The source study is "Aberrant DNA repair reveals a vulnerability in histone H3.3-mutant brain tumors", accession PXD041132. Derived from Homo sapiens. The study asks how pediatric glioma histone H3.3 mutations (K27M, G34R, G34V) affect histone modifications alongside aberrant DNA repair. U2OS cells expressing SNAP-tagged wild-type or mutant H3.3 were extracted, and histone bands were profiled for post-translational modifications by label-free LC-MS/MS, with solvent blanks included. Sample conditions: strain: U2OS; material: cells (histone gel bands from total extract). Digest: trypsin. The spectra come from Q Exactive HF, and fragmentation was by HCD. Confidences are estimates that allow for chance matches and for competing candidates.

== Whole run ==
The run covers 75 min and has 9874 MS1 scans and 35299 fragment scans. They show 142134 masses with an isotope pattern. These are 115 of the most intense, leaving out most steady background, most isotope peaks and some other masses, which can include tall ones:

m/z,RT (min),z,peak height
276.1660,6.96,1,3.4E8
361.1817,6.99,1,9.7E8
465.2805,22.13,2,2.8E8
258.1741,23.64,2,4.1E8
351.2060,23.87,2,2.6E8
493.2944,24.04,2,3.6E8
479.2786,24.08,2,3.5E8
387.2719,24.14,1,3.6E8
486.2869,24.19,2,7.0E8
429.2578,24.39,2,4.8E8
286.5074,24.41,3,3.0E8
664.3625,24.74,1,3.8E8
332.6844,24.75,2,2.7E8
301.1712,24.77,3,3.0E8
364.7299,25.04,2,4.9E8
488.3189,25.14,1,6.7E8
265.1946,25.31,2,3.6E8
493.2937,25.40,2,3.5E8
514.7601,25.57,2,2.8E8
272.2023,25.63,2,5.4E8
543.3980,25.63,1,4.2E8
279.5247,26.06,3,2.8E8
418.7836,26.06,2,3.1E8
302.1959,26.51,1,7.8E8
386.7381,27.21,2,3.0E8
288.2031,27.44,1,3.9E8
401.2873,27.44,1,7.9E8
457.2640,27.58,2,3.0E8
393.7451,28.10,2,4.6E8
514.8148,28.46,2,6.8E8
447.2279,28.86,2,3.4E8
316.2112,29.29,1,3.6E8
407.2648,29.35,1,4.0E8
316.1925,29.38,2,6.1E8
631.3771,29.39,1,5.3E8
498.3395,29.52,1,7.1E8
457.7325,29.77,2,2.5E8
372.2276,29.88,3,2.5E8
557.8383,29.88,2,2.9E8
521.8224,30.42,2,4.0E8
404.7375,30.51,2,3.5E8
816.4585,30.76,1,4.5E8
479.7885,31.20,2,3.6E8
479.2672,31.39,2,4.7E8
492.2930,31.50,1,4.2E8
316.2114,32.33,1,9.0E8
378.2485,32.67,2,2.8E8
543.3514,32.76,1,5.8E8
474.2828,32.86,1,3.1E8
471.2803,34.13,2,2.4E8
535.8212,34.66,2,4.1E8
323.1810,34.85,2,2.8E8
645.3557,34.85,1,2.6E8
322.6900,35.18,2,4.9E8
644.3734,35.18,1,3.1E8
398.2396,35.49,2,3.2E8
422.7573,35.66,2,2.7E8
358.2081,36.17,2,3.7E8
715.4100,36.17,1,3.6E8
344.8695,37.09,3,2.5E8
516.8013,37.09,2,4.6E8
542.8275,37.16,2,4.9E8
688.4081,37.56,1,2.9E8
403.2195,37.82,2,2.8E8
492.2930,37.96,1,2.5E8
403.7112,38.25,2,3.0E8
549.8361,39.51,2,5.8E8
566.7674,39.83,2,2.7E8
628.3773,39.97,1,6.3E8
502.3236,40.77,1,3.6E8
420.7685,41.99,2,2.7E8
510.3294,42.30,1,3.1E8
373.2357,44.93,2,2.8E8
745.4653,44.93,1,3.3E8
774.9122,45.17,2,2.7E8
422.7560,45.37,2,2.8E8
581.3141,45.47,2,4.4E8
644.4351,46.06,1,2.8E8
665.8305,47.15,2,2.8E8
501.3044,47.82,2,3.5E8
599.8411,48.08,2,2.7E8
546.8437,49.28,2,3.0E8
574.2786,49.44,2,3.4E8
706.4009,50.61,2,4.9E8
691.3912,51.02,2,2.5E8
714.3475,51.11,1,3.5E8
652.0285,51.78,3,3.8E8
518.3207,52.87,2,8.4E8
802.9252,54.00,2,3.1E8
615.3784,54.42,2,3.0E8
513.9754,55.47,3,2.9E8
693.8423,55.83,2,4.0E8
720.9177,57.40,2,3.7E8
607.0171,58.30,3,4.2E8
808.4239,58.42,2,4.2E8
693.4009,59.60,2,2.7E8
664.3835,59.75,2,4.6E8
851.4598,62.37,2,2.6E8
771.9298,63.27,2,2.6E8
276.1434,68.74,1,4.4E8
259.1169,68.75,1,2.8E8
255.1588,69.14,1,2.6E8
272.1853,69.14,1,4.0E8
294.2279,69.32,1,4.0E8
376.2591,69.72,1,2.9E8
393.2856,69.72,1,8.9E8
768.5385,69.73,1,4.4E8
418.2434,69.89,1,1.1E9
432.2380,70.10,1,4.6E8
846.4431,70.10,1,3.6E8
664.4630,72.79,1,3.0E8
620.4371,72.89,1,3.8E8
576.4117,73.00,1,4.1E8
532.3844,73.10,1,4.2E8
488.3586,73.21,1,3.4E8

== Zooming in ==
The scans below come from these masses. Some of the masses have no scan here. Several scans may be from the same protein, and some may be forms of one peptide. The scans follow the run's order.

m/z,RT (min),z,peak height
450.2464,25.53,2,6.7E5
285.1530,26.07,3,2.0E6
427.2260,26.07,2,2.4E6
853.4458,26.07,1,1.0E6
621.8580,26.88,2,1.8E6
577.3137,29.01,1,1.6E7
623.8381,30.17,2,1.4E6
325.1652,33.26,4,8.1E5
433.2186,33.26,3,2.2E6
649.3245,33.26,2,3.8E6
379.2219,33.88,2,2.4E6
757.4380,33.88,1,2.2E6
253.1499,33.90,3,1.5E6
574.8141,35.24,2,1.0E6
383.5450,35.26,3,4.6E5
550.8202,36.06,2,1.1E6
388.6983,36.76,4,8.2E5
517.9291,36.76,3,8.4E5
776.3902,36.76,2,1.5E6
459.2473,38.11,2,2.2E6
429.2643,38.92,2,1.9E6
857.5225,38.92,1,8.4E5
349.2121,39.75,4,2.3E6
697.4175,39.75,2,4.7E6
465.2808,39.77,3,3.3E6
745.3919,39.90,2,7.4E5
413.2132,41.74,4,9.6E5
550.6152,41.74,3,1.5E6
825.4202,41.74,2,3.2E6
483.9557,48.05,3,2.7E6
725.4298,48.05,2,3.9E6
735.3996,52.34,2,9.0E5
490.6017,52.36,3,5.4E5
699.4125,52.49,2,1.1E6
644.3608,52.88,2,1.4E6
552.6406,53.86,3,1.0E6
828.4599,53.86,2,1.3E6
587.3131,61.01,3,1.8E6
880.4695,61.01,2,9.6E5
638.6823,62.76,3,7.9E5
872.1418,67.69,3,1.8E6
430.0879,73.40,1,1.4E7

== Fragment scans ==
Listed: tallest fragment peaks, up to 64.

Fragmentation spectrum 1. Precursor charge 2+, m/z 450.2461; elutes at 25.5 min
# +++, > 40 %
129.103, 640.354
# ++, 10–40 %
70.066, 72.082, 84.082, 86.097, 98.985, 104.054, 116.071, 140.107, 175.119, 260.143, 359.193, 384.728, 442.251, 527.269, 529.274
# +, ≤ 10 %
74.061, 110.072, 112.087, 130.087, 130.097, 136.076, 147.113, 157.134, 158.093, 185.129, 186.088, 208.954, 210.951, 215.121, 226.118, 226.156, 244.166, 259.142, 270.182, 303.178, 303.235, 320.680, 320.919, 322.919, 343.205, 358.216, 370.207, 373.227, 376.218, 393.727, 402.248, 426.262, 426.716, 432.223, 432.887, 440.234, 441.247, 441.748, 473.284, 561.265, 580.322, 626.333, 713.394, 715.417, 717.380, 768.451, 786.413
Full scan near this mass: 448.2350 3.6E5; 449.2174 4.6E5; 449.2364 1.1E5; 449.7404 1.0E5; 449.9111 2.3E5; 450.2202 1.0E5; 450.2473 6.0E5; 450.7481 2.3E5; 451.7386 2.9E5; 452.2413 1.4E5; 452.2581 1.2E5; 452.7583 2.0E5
Identified fragments: y5 at 640.354; y4 at 527.269; y1 at 175.119; K-NH3 immonium at 84.082; M immonium at 104.054; y6++ at 384.728; b2 at 260.143; L/I immonium at 86.097; b4-H2O at 442.251; b3 at 373.227; y6 at 768.451; y2 at 303.178; y1-NH3 at 158.093; y5++ at 320.680; y3 at 440.234; H immonium at 110.072; R-NH3 immonium at 112.087; y6-NH3++ at 376.218; parent-H2O++ at 441.247
ID: MKISHQR
Confidence in the match: 99%
Competing matches: nothing close

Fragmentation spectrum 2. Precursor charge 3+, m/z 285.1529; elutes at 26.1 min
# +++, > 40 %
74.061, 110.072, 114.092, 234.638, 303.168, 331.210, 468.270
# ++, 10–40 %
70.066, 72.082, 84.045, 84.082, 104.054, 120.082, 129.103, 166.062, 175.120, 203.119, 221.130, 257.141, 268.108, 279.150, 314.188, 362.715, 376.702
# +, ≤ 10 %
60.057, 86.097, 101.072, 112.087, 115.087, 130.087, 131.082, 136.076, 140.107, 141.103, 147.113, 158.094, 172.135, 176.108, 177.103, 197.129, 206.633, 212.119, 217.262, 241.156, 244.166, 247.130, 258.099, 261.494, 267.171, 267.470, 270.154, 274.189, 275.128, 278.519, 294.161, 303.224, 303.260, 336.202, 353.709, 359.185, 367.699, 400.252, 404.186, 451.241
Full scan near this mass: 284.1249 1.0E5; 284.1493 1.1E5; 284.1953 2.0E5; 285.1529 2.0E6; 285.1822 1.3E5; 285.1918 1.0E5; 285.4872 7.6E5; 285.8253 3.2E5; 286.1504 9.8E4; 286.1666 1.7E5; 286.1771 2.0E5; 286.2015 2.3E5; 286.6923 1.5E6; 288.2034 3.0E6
Identified fragments: y4 at 468.270; a1 at 74.061; H immonium at 110.072; y5++ at 303.168; y3 at 331.210; y4++ at 234.638; a2 at 221.130; F immonium at 120.082; y1 at 175.120; y6++ at 376.702; parent-H2O+++ at 279.150; V immonium at 72.082; int(HH) at 275.128; y1-NH3 at 158.094; R-NH3 immonium at 112.087; y4-NH3 at 451.241; y2 at 274.189; int(HH-CO) at 247.130
ID: TFHHGVR
Confidence in the match: 99%
Competing matches: nothing close

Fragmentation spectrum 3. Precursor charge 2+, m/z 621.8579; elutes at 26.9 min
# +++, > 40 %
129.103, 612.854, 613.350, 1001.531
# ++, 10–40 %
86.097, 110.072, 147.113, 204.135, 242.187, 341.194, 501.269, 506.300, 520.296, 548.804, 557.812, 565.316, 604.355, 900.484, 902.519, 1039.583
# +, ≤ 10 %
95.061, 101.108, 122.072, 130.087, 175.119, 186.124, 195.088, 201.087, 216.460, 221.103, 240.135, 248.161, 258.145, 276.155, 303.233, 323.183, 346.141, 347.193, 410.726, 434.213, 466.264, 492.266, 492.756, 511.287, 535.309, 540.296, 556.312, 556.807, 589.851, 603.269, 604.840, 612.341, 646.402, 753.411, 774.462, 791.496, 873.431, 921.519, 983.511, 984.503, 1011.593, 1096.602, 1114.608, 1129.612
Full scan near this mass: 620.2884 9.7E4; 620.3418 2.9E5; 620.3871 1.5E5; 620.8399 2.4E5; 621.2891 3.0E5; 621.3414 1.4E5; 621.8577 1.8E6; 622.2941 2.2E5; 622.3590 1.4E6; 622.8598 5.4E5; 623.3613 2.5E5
Identified fragments: y1-H2O at 129.103; parent-NH3++ at 613.350; y8 at 1001.531; parent-H2O++ at 612.854; y9++ at 565.316; y2 at 204.135; y8++ at 501.269; b9++ at 548.804; b8++ at 520.296; b7 at 902.519; b8 at 1039.583; y3 at 341.194; y1 at 147.113; b2 at 242.187; y7 at 900.484; L/I immonium at 86.097; H immonium at 110.072; y8-NH3 at 984.503; y9-NH3++ at 556.807; y8-H2O++ at 492.266; y1-NH3 at 130.087; y6 at 753.411; a8 at 1011.593; y8-NH3++ at 492.756; y2-H2O at 186.124; b9-NH3++ at 540.296; y3-H2O at 323.183; b9 at 1096.602; y8-H2O at 983.511; b5 at 646.402; y9-H2O++ at 556.312; int(HG) at 195.088; b8-H2O++ at 511.287; b6 at 774.462; K immonium at 101.108
ID: IKTFRQQHGK
Confidence in the match: 99%
Competing matches: nothing close

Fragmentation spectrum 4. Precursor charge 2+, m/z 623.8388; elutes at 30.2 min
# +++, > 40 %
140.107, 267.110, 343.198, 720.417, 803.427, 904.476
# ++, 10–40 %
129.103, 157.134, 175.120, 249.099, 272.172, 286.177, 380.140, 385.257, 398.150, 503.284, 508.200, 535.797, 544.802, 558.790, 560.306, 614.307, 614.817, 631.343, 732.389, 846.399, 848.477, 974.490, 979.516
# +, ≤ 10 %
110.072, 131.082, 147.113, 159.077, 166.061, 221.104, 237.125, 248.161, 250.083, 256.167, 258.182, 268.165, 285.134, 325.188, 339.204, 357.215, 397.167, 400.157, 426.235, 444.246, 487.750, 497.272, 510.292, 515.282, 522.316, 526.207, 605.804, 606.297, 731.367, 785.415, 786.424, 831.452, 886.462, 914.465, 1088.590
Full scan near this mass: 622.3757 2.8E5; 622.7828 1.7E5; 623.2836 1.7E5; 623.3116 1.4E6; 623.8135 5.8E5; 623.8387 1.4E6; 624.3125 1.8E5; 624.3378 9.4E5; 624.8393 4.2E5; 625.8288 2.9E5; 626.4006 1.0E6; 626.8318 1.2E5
Identified fragments: y10 at 904.476; b3 at 343.198; y9 at 803.427; y8 at 732.389; y6 at 560.306; y7 at 631.343; y11++ at 544.802; y11-H2O++ at 535.797; y1-H2O at 129.103; y5 at 503.284; a2 at 131.082; b4 at 444.246; y10-H2O at 886.462; b4-H2O at 426.235; b2 at 159.077; y2 at 248.161; b3-H2O at 325.188; y11 at 1088.590; int(AK(+56.03)T) at 357.215; b5-H2O at 497.272; y1 at 147.113; y9-H2O at 785.415; int(AK(+56.03)T-H2O) at 339.204; b5 at 515.282
ID: SAK(+56.03)TATAGPGTTK
Confidence in the match: 90%
Competing matches: nothing close

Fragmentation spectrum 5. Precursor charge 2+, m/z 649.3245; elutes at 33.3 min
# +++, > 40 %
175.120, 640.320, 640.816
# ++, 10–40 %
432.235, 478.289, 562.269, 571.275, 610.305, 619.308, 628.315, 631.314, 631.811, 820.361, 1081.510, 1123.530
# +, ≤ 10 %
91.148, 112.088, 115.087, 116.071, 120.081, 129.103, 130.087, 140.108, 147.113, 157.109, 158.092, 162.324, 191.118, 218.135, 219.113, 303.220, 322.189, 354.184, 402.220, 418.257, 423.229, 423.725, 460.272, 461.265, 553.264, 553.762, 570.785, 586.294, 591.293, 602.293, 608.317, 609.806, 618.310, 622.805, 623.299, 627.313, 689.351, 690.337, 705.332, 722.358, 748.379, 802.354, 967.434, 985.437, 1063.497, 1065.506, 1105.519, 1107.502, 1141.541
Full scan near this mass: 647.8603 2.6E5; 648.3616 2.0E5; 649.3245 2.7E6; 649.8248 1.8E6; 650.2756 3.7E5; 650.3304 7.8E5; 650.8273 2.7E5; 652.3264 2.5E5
Identified fragments: parent-NH3++ at 640.816; parent-H2O++ at 640.320; y1 at 175.120; b7 at 820.361; b9 at 1123.530; y6++ at 432.235; y3 at 478.289; b9++ at 562.269; y6-H2O++ at 423.229; y6-NH3++ at 423.725; b9-H2O at 1105.519; y1-H2O at 157.109; F immonium at 120.081; R-NH3 immonium at 112.088; b7-H2O at 802.354; y3-NH3 at 461.265; a2 at 191.118; b2 at 219.113; b5 at 591.293; y5-NH3 at 690.337; b8 at 967.434; y1-NH3 at 158.092; y5++ at 354.184; b9-H2O++ isotope at 553.762; y5-H2O at 689.351; b9-H2O++ at 553.264; b6 at 705.332
ID: FATDRNDFRR
Confidence in the match: 99%
Competing matches: nothing close

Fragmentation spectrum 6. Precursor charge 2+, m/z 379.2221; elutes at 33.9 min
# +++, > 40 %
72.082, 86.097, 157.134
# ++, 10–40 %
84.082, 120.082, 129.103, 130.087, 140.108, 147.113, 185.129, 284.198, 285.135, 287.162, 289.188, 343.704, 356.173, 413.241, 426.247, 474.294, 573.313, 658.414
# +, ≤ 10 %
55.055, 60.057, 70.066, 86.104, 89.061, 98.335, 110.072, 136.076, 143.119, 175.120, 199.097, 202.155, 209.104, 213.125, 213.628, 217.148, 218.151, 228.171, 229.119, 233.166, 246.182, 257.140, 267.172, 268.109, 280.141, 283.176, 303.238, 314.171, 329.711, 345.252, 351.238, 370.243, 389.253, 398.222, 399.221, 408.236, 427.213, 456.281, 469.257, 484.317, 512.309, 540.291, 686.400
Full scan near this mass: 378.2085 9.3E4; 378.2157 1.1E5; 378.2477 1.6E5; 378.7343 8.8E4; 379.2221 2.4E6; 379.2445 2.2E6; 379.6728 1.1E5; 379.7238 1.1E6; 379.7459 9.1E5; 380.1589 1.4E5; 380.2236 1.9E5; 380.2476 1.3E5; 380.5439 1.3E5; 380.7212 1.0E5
Identified fragments: a2 at 157.134; L/I immonium at 86.097; y1 at 147.113; K-NH3 immonium at 84.082; y5 at 573.313; y1-H2O at 129.103; y1-NH3 at 130.087; F immonium at 120.082; y3 at 289.188; y4 at 426.247; b2 at 185.129; int(FH) at 285.135; int(FHA) at 356.173; y5++ at 287.162; y6++ at 343.704; int(HA) at 209.104; H immonium at 110.072; int(FHAA) at 427.213; y2 at 218.151; y4++ at 213.628; int(FH-CO) at 257.140; b5 at 540.291; y4-H2O at 408.236; b4 at 469.257; y6 at 686.400; int(LFH) at 398.222; int(HAA) at 280.141
ID: ALFHAAK
Confidence in the match: 99%
Competing matches: nothing close

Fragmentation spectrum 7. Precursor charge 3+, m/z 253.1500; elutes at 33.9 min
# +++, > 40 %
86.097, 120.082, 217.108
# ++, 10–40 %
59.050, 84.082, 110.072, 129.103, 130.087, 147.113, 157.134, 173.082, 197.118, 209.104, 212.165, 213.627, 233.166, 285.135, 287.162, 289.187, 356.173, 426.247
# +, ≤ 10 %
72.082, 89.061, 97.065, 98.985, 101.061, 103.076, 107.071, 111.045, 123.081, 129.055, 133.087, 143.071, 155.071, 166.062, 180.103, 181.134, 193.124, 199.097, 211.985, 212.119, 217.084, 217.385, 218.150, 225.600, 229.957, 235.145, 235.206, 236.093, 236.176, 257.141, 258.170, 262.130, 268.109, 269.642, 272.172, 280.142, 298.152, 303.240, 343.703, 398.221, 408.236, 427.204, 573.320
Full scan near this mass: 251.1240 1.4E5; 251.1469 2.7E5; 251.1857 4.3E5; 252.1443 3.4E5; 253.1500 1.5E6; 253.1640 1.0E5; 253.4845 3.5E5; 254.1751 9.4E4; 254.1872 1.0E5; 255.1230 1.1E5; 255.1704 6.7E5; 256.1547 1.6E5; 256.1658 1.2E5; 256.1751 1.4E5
The same neutral mass as scan 6, in a different charge state and at about the same time. The peaks in common include that scan's y1, y2, y3, y4, y4++, y5, y5++ and y6++.
Identified fragments: L/I immonium at 86.097; F immonium at 120.082; y4++ at 213.627; a2 at 157.134; K-NH3 immonium at 84.082; int(HA) at 209.104; y5++ at 287.162; y4 at 426.247; y3 at 289.187; int(FH) at 285.135; y1-H2O at 129.103; y1 at 147.113; H immonium at 110.072; int(FHA) at 356.173; y1-NH3 at 130.087; y2 at 218.150; y5 at 573.320; int(FH-CO) at 257.141; int(HAA) at 280.142; int(LFH) at 398.221; y6++ at 343.703; y4-H2O at 408.236
ID: ALFHAAK
Confidence in the match: 99%
Competing matches: nothing close

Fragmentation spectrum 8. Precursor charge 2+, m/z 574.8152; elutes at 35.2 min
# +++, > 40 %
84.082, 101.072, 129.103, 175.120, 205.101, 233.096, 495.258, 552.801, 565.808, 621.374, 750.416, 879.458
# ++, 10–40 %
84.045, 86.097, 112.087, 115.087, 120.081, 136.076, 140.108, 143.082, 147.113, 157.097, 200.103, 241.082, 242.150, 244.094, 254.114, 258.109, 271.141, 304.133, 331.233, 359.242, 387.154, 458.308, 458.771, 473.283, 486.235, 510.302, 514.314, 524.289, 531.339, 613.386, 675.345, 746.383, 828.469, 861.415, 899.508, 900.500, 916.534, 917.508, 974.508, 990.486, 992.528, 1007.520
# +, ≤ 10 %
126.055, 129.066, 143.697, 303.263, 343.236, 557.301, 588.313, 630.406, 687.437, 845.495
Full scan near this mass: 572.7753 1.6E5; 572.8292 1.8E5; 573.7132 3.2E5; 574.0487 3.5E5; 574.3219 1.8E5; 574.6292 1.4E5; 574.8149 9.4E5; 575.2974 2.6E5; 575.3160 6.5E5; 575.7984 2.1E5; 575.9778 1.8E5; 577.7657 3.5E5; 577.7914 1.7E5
Identified fragments: y1 at 175.120; Q immonium at 101.072; a2 at 205.101; b2 at 233.096; parent-H2O++ at 565.808; y8-NH3 at 899.508; Q-NH3 immonium at 84.045; y7-NH3 at 828.469; y4-NH3 at 514.314; L/I immonium at 86.097; b3 at 304.133; y8++ at 458.771; b9 at 974.508; y5-NH3 at 613.386; y8 at 916.534; y4 at 531.339; y9++ at 524.289; R-NH3 immonium at 112.087; y7 at 845.495; y5 at 630.406
ID: TMASQVSIRR
Confidence in the match: 99%
Competing matches: nothing close

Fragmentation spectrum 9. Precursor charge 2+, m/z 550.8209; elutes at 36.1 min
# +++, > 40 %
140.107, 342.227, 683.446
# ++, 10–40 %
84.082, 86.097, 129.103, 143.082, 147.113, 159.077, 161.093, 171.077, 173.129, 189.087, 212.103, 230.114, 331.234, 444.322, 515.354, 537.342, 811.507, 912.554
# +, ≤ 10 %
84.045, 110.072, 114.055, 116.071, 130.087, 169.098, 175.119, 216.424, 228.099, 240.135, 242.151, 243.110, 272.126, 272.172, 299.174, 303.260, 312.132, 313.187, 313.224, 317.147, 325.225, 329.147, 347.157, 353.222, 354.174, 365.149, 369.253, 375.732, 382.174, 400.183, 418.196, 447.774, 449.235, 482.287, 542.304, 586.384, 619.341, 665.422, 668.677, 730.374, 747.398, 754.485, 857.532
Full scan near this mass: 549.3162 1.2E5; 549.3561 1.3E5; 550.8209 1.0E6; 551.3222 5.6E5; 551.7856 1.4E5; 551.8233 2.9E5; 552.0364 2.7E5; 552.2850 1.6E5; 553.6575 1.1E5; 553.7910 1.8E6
Identified fragments: y6 at 683.446; y6++ at 342.227; y2 at 331.234; K-NH3 immonium at 84.082; a2 at 161.093; y8 at 811.507; y1-H2O at 129.103; b2 at 189.087; y9 at 912.554; int(TG) at 159.077; L/I immonium at 86.097; int(PAAIK(+56.03)) at 537.342; int(TGA-H2O) at 212.103; int(TGA) at 230.114; y1 at 147.113; int(AA) at 143.082; b2-H2O at 171.077; y4 at 515.354; y3 at 444.322; b3-H2O at 272.126; y7 at 754.485; y9-H2O++ at 447.774; b5-H2O at 400.183; int(PAAI) at 353.222; b4-H2O at 329.147; int(APA) at 240.135; b5 at 418.196; y1-NH3 at 130.087; int(STGA) at 317.147; y2-H2O at 313.224; int(AIK(+56.03)) at 369.253; parent-NH3++ at 542.304; int(AP) at 169.098; b4 at 347.157
ID: TSTGAPAAIK(+56.03)K
Confidence in the match: 90%
Competing matches: nothing close

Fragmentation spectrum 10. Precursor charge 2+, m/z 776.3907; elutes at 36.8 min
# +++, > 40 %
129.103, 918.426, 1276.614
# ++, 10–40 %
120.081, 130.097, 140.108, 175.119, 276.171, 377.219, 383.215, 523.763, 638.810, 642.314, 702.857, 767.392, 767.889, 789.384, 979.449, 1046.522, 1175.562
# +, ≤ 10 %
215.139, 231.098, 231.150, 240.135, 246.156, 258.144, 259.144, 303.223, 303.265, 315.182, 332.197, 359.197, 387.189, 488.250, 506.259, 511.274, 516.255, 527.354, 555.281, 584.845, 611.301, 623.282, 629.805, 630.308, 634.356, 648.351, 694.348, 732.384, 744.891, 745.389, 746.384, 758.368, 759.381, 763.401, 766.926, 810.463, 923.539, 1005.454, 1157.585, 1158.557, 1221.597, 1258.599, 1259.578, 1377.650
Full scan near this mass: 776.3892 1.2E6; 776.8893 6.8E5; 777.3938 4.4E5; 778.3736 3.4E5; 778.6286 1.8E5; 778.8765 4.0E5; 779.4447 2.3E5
Identified fragments: y10 at 1276.614; y7 at 918.426; y10++ at 638.810; y8 at 1046.522; y6 at 789.384; parent-H2O++ isotope at 767.889; b2 at 276.171; y9 at 1175.562; y1 at 175.119; parent-H2O++ at 767.392; y11++ at 702.857; y5 at 642.314; y8++ at 523.763; F immonium at 120.081; b3 at 377.219; y3 at 383.215; b6-H2O at 745.389; y4 at 511.274; int(EK-H2O) at 240.135; y10-H2O at 1258.599; y10-H2O++ isotope at 630.308; y10-H2O++ at 629.805; b5 at 634.356; y2 at 246.156; b4-H2O at 488.250; int(EKE) at 387.189; y10-NH3 at 1259.578; b6 at 763.401; b4 at 506.259; int(TE) at 231.098; b2-NH3 at 259.144; y11-NH3++ at 694.348; int(EK) at 258.144
ID: FKTEKEFMQHAR
Confidence in the match: 99%
Competing matches: nothing close

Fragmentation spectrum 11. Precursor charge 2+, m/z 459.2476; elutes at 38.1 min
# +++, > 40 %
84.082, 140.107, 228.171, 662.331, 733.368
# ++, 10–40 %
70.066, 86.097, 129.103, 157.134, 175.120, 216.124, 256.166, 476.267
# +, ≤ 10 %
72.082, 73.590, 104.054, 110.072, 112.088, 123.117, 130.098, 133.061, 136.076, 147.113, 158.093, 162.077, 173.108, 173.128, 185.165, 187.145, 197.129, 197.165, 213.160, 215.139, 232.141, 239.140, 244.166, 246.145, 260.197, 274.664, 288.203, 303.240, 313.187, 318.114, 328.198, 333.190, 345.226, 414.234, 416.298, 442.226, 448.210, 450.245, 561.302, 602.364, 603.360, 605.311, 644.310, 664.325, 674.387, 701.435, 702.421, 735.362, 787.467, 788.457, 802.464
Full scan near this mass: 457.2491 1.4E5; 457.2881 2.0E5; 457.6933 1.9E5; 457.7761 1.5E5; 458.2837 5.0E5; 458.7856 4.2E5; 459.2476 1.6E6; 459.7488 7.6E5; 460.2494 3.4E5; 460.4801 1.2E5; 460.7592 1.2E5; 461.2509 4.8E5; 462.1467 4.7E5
Identified fragments: y6 at 662.331; a2 at 228.171; y7 at 733.368; L/I immonium at 86.097; a1 at 157.134; y4 at 476.267; b2 at 256.166; y1 at 175.120; y2 at 232.141; b3 at 313.187; y3 at 345.226; y5 at 605.311; parent-H2O++ at 450.245; int(GEM) at 318.114; b2-NH3 at 239.140; a4 at 414.234; M immonium at 104.054; b4 at 442.226; y1-NH3 at 158.093; R-NH3 immonium at 112.088; y3-NH3 at 328.198
ID: K(+56.03)AGEMLGR
Confidence in the match: 85%
Competing matches: another sequence or form (confidence 15%)

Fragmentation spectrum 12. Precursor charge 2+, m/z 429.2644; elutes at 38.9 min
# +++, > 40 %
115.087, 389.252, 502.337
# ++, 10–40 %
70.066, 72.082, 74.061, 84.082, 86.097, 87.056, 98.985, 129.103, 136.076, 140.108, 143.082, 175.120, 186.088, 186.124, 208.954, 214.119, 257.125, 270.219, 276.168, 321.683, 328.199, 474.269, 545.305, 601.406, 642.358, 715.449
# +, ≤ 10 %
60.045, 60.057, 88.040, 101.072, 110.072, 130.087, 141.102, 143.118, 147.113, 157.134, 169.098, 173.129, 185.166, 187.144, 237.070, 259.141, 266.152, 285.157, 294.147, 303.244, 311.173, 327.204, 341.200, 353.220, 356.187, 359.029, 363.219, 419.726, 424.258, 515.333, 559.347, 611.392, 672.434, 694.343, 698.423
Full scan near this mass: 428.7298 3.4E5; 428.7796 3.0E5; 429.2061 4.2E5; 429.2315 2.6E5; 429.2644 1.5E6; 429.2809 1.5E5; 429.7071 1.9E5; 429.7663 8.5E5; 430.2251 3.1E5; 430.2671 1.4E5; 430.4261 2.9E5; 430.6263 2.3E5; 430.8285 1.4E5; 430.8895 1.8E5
Identified fragments: y4 at 502.337; y3 at 389.252; a2 at 115.087; b2 at 143.082; N immonium at 87.056; b3 at 257.125; int(NV-CO) at 186.124; y1 at 175.120; y5 at 601.406; T immonium at 74.061; y6 at 715.449; L/I immonium at 86.097; V immonium at 72.082; y2 at 276.168; int(NV) at 214.119; int(AN) at 186.088; y2-NH3 at 259.141; y6-NH3 at 698.423; int(NVL) at 327.204; int(ANV) at 285.157
ID: AANVLITR
Confidence in the match: 99%
Competing matches: nothing close

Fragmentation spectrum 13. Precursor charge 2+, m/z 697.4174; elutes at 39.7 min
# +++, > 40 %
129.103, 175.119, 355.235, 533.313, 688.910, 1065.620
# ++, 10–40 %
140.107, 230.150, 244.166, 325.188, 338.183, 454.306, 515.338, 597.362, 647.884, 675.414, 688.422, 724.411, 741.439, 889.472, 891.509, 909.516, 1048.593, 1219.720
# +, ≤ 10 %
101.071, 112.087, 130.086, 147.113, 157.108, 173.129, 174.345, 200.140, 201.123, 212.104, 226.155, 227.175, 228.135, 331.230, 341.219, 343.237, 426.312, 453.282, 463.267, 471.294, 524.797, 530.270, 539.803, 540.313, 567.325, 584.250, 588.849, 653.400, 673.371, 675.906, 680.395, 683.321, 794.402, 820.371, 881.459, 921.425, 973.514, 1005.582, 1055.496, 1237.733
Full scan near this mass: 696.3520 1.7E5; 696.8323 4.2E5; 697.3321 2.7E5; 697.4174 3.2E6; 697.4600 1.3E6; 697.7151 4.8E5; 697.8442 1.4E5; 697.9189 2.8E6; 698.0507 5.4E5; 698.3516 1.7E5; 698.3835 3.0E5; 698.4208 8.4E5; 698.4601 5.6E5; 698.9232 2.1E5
Identified fragments: y9++ at 533.313; y1 at 175.119; y9 at 1065.620; parent-NH3++ at 688.910; y6 at 741.439; y10++ at 597.362; y9-NH3 at 1048.593; int(TK) at 230.150; b11 at 1219.720; int(PNI) at 325.188; y11++ at 647.884; y6-NH3 at 724.411; y4 at 515.338; y10-NH3++ at 588.849; b6 at 653.400; int(PN) at 212.104; a2 at 173.129; b5 at 540.313; int(NI) at 228.135; int(PEAIR) at 567.325; R-NH3 immonium at 112.087; int(KP) at 226.155; b2 at 201.123; int(KPNI) at 453.282; y9-NH3++ at 524.797; y1-H2O at 157.108; int(NI-CO) at 200.140
ID: VTKPNIPEAIRR
Confidence in the match: 99%
Competing matches: nothing close

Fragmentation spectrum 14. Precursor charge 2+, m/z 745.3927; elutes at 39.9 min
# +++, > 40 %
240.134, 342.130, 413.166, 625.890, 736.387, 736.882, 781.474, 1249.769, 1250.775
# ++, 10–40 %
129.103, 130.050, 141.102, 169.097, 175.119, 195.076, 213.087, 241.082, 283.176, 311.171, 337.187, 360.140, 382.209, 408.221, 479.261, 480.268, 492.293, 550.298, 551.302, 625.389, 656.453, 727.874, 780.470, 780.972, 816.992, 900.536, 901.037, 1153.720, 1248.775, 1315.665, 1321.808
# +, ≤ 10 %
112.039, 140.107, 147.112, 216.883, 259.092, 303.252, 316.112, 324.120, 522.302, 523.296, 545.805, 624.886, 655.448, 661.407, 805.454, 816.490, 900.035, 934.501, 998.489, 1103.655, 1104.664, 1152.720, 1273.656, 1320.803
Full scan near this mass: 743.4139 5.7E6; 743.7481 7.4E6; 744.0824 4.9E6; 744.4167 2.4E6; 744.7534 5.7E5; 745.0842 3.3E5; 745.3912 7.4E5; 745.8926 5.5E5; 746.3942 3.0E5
Identified fragments: parent-NH3++ at 736.882; parent-H2O++ at 736.387; y1 at 175.119; y4 at 492.293; b11 at 1315.665; b8 at 998.489; y8++ at 545.805; y6 at 805.454; y7 at 934.501; y10-NH3 at 1273.656
ID: QAAEREK(+56.03)EFVAR
Confidence in the match: 35%
Competing matches: another sequence or form (confidence 65%)

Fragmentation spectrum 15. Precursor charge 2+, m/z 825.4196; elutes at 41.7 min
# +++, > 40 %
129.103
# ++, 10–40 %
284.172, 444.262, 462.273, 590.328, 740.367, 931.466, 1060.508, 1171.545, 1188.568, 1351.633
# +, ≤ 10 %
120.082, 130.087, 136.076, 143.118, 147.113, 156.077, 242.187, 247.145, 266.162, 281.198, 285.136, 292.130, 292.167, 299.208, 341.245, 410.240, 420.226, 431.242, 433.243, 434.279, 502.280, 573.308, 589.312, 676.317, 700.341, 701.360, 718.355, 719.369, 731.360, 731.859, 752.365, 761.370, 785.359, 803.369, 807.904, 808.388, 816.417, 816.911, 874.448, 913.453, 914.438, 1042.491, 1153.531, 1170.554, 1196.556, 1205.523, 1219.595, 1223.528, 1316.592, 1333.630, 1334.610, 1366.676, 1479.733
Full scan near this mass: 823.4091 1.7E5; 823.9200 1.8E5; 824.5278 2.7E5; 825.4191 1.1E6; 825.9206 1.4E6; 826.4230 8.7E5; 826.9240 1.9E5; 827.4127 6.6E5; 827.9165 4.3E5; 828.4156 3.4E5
Identified fragments: y1-H2O at 129.103; y12 at 1351.633; y9 at 931.466; b4 at 462.273; y10 at 1060.508; y2 at 284.172; y13++ at 740.367; y11-NH3 at 1171.545; y11 at 1188.568; b4-H2O at 444.262; b5 at 590.328; y5 at 589.312; b6 at 719.369; y2-H2O at 266.162; y3 at 431.242; parent-NH3++ at 816.911; y10-H2O at 1042.491; y6 at 718.355; a2 at 143.118; b3 at 299.208; parent-H2O++ at 816.417; y11-H2O at 1170.554; b13 at 1366.676; y8 at 874.448; int(FH) at 285.136; y13-NH3++ at 731.859; int(YQ) at 292.130; y13-H2O++ at 731.360; y12-H2O at 1333.630; b14++ at 752.365; y4 at 502.280; y12++ at 676.317; y12-NH3 at 1334.610; Y immonium at 136.076; b3-H2O at 281.198; y9-H2O at 913.453; a4 at 434.279; b12 at 1219.595; y9-NH3 at 914.438; y1 at 147.113; y6-H2O at 700.341; int(LK) at 242.187; F immonium at 120.082; b5-NH3 at 573.308; b6-H2O at 701.360; y1-NH3 at 130.087; int(KYQ) at 420.226; int(KY) at 292.167; y13 at 1479.733
ID: GLKYQEGGVESAFHK
Confidence in the match: 99%
Competing matches: nothing close

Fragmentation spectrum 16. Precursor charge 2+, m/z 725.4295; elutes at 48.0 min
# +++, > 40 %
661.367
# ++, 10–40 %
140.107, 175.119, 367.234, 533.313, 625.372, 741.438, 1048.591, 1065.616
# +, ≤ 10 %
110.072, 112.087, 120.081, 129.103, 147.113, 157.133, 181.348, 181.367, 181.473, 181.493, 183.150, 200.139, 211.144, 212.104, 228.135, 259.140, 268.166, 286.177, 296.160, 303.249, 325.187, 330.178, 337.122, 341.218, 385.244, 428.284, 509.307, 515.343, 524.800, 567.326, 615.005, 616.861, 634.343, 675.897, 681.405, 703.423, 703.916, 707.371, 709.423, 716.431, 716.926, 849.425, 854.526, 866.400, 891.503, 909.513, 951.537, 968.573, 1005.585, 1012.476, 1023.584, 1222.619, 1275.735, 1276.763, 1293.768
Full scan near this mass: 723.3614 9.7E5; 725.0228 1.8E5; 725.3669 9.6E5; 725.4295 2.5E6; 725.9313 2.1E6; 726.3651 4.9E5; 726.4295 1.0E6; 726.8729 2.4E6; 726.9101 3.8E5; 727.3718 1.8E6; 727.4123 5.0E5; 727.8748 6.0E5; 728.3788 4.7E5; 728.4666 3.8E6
Against scan 13, the neutral mass is about 56.02 Da heavier. The peaks in common include that scan's y1, y4, y6, y9 and y9++. Moved by the same mass, divided by the ion's charge: scan 13's b6 to 709.423, b11 to 1275.735, y10++ to 625.372, y11++ to 675.897.
Identified fragments: y9++ at 533.313; b3-H2O at 367.234; y1 at 175.119; y9 at 1065.616; y9-NH3 at 1048.591; y6 at 741.438; y10++ at 625.372; parent-H2O++ at 716.431; y11++ at 675.897; y4 at 515.343; int(PNI) at 325.187; b11 at 1275.735; b3 at 385.244; int(PN) at 212.104; y10-NH3++ at 616.861; b6 at 709.423; int(NI-CO) at 200.139; y9-NH3++ at 524.800; int(PEAIR) at 567.326; R-NH3 immonium at 112.087; int(IP-CO) at 183.150; y8-NH3 at 951.537; y8 at 968.573; int(TK(+56.03)) at 286.177; int(K(+56.03)PNI) at 509.307; int(TK(+56.03)-H2O) at 268.166; int(NI) at 228.135; y7 at 854.526; int(IP) at 211.144
ID: VTK(+56.03)PNIPEAIRR
Confidence in the match: 90%
Competing matches: nothing close

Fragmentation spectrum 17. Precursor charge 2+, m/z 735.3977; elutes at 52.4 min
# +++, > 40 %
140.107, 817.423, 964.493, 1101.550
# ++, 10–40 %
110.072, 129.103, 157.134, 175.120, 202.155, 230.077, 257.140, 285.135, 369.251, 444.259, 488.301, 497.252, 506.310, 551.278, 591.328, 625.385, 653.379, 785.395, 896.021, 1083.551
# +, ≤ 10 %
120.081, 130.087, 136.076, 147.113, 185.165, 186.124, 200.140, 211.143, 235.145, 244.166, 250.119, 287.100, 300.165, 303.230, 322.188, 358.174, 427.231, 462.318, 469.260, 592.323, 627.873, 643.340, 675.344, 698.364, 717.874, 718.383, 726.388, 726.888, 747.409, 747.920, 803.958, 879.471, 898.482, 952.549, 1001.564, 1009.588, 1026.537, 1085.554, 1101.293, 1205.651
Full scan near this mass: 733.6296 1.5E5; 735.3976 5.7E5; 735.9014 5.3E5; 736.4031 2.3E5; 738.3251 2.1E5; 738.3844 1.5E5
Identified fragments: y7 at 817.423; y9 at 1101.550; y8 at 964.493; b3 at 506.310; b2 at 369.251; y1 at 175.120; int(HF) at 285.135; H immonium at 110.072; y5 at 591.328; a4 at 625.385; b4 at 653.379; y9++ at 551.278; y4 at 444.259; int(HF-CO) at 257.140; a1 at 157.134; b3-H2O at 488.301; F immonium at 120.081; b7 at 1026.537; y10++ at 643.340; parent-NH3++ at 726.888; y4-NH3 at 427.231; int(K(+56.03)H) at 322.188; b6 at 879.471; int(K(+56.03)HF) at 469.260
ID: K(+56.03)K(+56.03)HFPEFPATR
Confidence in the match: 90%
Competing matches: nothing close

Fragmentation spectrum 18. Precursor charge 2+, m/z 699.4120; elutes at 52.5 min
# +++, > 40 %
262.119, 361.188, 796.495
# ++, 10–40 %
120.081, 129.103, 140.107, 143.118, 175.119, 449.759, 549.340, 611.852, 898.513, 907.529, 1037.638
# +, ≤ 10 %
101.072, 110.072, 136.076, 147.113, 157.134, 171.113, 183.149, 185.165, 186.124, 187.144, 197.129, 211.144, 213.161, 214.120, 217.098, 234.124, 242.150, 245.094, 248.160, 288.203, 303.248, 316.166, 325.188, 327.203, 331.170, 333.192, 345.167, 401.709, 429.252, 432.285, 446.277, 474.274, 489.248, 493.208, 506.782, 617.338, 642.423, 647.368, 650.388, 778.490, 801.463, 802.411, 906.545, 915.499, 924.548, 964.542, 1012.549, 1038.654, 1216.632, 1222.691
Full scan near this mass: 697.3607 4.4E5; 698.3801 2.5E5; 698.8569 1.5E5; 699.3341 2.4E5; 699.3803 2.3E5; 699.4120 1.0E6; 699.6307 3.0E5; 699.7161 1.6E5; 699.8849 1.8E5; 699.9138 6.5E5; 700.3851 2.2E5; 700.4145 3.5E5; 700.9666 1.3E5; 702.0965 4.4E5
Identified fragments: y7 at 796.495; b2 at 262.119; b3 at 361.188; y8-NH3 at 907.529; F immonium at 120.081; y1-H2O at 129.103; y9 at 1037.638; int(PGPIK(+56.03)) at 549.340; y3 at 432.285; y8-H2O at 906.545; a2 at 234.124; int(VI-CO) at 185.165; y5 at 642.423; int(VI) at 213.161; b4 at 474.274; int(IQ) at 242.150; int(PI-CO) at 183.149; b2-NH3 at 245.094; y1 at 147.113; y7-H2O at 778.490; Q immonium at 101.072; y8 at 924.548; int(NV) at 214.120; int(PGPIK(+56.03)T) at 650.388; y2 at 248.160; int(NV-CO) at 186.124; int(PI) at 211.144; a4 at 446.277; a3 at 333.192; int(NVI) at 327.203
ID: FNVIQPGPIK(+56.03)TK
Confidence in the match: 90%
Competing matches: nothing close

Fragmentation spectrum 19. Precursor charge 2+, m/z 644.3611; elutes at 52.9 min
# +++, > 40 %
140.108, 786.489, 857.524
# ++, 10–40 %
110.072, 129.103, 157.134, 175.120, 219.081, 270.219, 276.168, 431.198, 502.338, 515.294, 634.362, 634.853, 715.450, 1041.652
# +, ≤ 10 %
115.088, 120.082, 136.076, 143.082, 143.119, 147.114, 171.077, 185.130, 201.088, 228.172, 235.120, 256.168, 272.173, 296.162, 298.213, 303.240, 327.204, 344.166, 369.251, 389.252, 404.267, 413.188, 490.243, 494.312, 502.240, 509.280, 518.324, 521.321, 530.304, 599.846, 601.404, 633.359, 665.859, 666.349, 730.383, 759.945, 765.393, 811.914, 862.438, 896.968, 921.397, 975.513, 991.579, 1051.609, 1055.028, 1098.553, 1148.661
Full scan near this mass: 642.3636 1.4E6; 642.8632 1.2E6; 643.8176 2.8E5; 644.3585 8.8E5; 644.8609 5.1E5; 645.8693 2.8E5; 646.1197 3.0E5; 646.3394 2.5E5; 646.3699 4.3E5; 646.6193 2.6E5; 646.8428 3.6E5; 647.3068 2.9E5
Compared with scan 12, the neutral mass is about 430.19 Da heavier. Recurring here: scan 12's y1, y2, y3, y4, y5 and y6.
Identified fragments: y8 at 857.524; y7 at 786.489; b3 at 431.198; y6 at 715.450; y1 at 175.120; y9 at 1041.652; y4 at 502.338; a2 at 219.081; y2 at 276.168; y3 at 389.252; int(K(+56.03)A-CO) at 228.172; y9++ at 521.321; int(K(+56.03)A) at 256.168; int(K(+56.03)AA) at 327.204; y5 at 601.404; int(AA) at 143.082; b3-H2O at 413.188; b4 at 502.240; int(AA-CO) at 115.088; b6++ at 344.166
ID: DMK(+56.03)AANVLITR
Confidence in the match: 90%
Competing matches: nothing close

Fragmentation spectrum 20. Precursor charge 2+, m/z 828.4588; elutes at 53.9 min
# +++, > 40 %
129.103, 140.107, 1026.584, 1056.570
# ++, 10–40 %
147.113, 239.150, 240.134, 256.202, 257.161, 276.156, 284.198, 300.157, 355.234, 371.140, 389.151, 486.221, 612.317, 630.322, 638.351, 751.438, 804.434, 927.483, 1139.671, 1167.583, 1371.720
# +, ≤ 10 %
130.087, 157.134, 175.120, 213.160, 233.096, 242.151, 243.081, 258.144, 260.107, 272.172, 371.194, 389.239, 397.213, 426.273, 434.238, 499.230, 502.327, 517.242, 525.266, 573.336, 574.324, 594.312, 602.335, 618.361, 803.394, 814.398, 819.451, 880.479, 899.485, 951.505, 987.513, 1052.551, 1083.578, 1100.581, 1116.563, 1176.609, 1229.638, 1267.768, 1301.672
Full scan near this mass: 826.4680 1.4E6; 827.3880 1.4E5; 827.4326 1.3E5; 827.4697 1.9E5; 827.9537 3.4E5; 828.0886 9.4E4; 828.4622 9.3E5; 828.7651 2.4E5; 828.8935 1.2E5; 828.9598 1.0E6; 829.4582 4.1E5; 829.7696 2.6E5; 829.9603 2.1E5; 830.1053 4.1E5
Identified fragments: y9 at 1026.584; y1-H2O at 129.103; b5 at 630.322; b5-H2O at 612.317; y10 at 1139.671; int(QLI) at 355.234; int(PEAVQL) at 638.351; int(EAV) at 300.157; b3-H2O at 371.140; y1 at 147.113; b3 at 389.151; y2 at 276.156; y2-H2O at 258.144; y11 at 1267.768; parent-H2O++ at 819.451; b2-H2O at 243.081; int(PEAVQ) at 525.266; a2 at 233.096; y1-NH3 at 130.087; b4 at 517.242; y4 at 502.327; y3 at 389.239; b4-H2O at 499.230; a5 at 602.335
ID: EMQKLPEAVQLIEK
Confidence in the match: 99%
Competing matches: nothing close

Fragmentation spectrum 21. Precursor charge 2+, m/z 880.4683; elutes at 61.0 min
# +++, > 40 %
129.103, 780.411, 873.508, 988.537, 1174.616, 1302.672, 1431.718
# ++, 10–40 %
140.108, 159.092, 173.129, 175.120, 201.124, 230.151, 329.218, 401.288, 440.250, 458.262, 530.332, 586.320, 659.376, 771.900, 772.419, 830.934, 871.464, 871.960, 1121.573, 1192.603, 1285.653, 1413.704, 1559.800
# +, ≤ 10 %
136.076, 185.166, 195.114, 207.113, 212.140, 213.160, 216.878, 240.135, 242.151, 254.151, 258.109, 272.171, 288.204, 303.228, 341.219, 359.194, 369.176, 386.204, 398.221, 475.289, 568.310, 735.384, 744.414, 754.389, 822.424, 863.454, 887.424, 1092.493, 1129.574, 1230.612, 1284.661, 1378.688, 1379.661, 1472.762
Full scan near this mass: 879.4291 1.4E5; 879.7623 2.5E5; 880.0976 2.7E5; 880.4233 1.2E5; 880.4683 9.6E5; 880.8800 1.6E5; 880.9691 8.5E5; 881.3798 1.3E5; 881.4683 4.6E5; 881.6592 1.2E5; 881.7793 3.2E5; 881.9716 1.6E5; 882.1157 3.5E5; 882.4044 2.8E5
Identified fragments: y9 at 1174.616; y11 at 1431.718; y10 at 1302.672; y8 at 988.537; y12++ at 780.411; y7 at 873.508; b4 at 458.262; y1 at 175.120; parent-NH3++ at 871.960; int(TK) at 230.151; y13++ at 830.934; y5 at 659.376; b5 at 586.320; b4-H2O at 440.250; y10-NH3 at 1285.653; y4 at 530.332; y3 at 401.288; y11-H2O at 1413.704; parent-H2O++ at 871.464; y12 at 1559.800; b2 at 201.124; W immonium at 159.092; y12-NH3++ at 771.900; b3 at 329.218; a2 at 173.129; y10-H2O at 1284.661; b7 at 887.424; y2 at 288.204; int(TK-H2O) at 212.140; y13-NH3++ at 822.424; int(TKE) at 359.194; b5-H2O at 568.310; int(KEQ) at 386.204; int(EQ) at 258.109; b10 at 1230.612; b6-H2O at 754.389
ID: VTKEQWDTIEELIR
Confidence in the match: 99%
Competing matches: nothing close

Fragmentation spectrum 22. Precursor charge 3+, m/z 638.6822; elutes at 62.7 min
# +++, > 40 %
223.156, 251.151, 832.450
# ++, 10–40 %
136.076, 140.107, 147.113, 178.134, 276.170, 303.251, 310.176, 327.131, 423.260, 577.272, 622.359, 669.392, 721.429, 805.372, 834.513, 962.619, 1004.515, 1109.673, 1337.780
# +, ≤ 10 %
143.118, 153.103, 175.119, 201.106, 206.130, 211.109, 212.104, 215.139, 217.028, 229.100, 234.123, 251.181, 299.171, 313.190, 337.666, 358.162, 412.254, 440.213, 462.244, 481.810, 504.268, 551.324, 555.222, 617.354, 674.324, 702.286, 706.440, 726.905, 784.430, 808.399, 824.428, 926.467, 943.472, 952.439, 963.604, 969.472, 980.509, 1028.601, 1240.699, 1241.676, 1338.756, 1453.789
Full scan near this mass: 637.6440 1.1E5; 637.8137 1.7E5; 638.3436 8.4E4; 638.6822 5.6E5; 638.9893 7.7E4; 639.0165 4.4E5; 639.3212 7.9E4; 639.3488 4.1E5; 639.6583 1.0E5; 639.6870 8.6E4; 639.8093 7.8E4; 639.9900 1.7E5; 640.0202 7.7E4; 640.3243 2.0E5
Identified fragments: b2 at 251.151; a2 at 223.156; y14++ at 832.450; y11++ at 669.392; b5 at 577.272; int(PND) at 327.131; y7 at 834.513; Y immonium at 136.076; y6 at 721.429; y2 at 310.176; y5 at 622.359; y9 at 1109.673; y11 at 1337.780; y1 at 147.113; y8 at 962.619; b7 at 805.372; y3 at 423.260; int(FK) at 276.170; b8 at 952.439; int(PM-CO) at 201.106; b6 at 674.324; int(PM) at 229.100; int(PN) at 212.104; int(VAQ) at 299.171; int(LPND) at 440.213; y10 at 1240.699; int(PMFK) at 504.268; b6++ at 337.666; int(LVAQ) at 412.254; int(PMFKL) at 617.354; y4 at 551.324; int(PNDPM) at 555.222; int(AQL) at 313.190; y12++ at 726.905; b4 at 462.244; y8++ at 481.810
ID: HLPNDPMFKLVAQLYK
Confidence in the match: 99%
Competing matches: nothing close

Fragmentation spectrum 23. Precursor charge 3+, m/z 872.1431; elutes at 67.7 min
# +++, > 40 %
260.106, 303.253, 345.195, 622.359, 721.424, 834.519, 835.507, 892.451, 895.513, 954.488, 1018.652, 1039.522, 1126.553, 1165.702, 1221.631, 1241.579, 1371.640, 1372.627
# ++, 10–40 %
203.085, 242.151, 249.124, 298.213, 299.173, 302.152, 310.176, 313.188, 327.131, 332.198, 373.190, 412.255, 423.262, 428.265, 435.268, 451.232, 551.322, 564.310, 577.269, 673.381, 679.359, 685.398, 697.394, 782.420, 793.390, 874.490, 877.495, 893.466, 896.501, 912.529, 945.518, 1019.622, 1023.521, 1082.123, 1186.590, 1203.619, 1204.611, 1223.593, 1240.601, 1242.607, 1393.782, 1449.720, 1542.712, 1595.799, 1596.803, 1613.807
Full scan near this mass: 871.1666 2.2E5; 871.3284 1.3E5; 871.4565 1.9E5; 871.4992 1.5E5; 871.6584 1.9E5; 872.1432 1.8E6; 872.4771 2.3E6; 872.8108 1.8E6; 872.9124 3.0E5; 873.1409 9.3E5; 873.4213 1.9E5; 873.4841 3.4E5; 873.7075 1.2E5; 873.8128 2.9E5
Against scan 22, the neutral mass is about 700.38 Da heavier. The peaks in common include scan 22's y2, y3, y4, y5, y6 and y7.
Identified fragments: y7 at 834.519; y9 at 1165.702; b7 at 895.513; y6 at 721.424; y5 at 622.359; b10 at 1221.631; y2 at 310.176; b7-H2O at 877.495; b10-NH3 at 1204.611; a2 at 249.124; b6 at 782.420; b10-H2O at 1203.619; y4 at 551.322; int(FAL) at 332.198; b12 at 1449.720; y11 at 1393.782; b13 at 1596.803; y3 at 423.262; int(VAQ) at 299.173; int(PND) at 327.131; y11++ at 697.394; int(AQL) at 313.188; int(LVAQ) at 412.255; int(PMFK(+56.03)L) at 673.381
ID: EFALK(+56.03)HLPNDPMFK(+56.03)LVAQLYK
Confidence in the match: 80%
Competing matches: another sequence or form (confidence 20%)

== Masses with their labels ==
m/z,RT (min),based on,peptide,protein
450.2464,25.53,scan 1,MKISHQR,BMI1
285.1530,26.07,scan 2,TFHHGVR,NUP37
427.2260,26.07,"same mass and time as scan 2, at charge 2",TFHHGVR,NUP37
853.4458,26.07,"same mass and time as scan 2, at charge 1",TFHHGVR,NUP37
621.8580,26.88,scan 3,IKTFRQQHGK,CS
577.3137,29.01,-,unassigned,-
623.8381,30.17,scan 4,SAK(+56.03)TATAGPGTTK,MAP1B
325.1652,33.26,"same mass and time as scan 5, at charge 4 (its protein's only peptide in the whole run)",FATDRNDFRR,TOMM6 (rests on one peptide)
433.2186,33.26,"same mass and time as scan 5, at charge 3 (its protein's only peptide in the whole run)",FATDRNDFRR,TOMM6 (rests on one peptide)
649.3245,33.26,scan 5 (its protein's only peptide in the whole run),FATDRNDFRR,TOMM6 (rests on one peptide)
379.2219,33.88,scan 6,ALFHAAK,NAPG
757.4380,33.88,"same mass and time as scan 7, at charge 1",ALFHAAK,NAPG
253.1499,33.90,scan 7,ALFHAAK,NAPG
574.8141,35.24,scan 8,TMASQVSIRR,MRPL45
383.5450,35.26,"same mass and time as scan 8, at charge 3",TMASQVSIRR,MRPL45
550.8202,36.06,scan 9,TSTGAPAAIK(+56.03)K,CAPG
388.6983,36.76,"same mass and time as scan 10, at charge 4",FKTEKEFMQHAR,MRPL45
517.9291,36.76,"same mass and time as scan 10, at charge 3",FKTEKEFMQHAR,MRPL45
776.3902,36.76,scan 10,FKTEKEFMQHAR,MRPL45
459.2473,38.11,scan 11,K(+56.03)AGEMLGR,NAGK
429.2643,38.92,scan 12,AANVLITR,CDK9
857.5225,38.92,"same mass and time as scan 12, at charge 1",AANVLITR,CDK9
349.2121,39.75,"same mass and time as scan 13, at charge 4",VTKPNIPEAIRR,ERLIN2
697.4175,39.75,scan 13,VTKPNIPEAIRR,ERLIN2
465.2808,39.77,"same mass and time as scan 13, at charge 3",VTKPNIPEAIRR,ERLIN2
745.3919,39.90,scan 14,QAAEREK(+56.03)EFVAR (only a guess),"STX7, if the peptide is right"
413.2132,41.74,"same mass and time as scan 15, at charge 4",GLKYQEGGVESAFHK,CAPG
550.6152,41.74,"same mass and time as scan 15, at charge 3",GLKYQEGGVESAFHK,CAPG
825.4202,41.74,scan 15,GLKYQEGGVESAFHK,CAPG
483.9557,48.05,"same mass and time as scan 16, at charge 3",VTK(+56.03)PNIPEAIRR,ERLIN2
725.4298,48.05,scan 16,VTK(+56.03)PNIPEAIRR,ERLIN2
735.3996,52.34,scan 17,K(+56.03)K(+56.03)HFPEFPATR,CCDC50
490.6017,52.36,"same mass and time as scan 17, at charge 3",K(+56.03)K(+56.03)HFPEFPATR,CCDC50
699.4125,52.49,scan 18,FNVIQPGPIK(+56.03)TK,DECR1
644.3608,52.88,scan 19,DMK(+56.03)AANVLITR,CDK9
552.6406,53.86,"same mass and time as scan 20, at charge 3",EMQKLPEAVQLIEK,NAPG
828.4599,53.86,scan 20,EMQKLPEAVQLIEK,NAPG
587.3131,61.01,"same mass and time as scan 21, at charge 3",VTKEQWDTIEELIR,DECR1
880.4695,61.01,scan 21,VTKEQWDTIEELIR,DECR1
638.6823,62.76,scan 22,HLPNDPMFKLVAQLYK,CS
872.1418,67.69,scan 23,EFALK(+56.03)HLPNDPMFK(+56.03)LVAQLYK (uncertain),"CS, if the peptide is right"
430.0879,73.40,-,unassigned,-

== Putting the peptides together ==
- Scans 3 and 22: 2 peptides of Citrate synthase, mitochondrial (CS, O75390). These scans cover residues 48-57 and 367-382 of its 466 residues. Scan 23 may belong here too.
- Scans 6, 7 and 20: 2 peptides of Gamma-soluble NSF attachment protein (NAPG, Q99747). These scans cover residues 70-76 and 87-100 of its 312 residues.
- Scans 8 and 10: 2 peptides of Large ribosomal subunit protein mL45 (MRPL45, Q9BRJ2). These scans cover residues 50-61 and 115-124 of its 306 residues.
- Scans 9 and 15: 2 peptides of Macrophage-capping protein (CAPG, P40121). These scans cover residues 113-138 of its 348 residues.
- Scans 12 and 19: 2 peptides of Cyclin-dependent kinase 9 (CDK9, P50750). These scans cover residues 149-159 of its 372 residues.
- Scans 18 and 21: 2 peptides of 2,4-dienoyl-CoA reductase [(3E)-enoyl-CoA-producing], mitochondrial (DECR1, Q16698). These scans cover residues 235-246 and 317-330 of its 335 residues.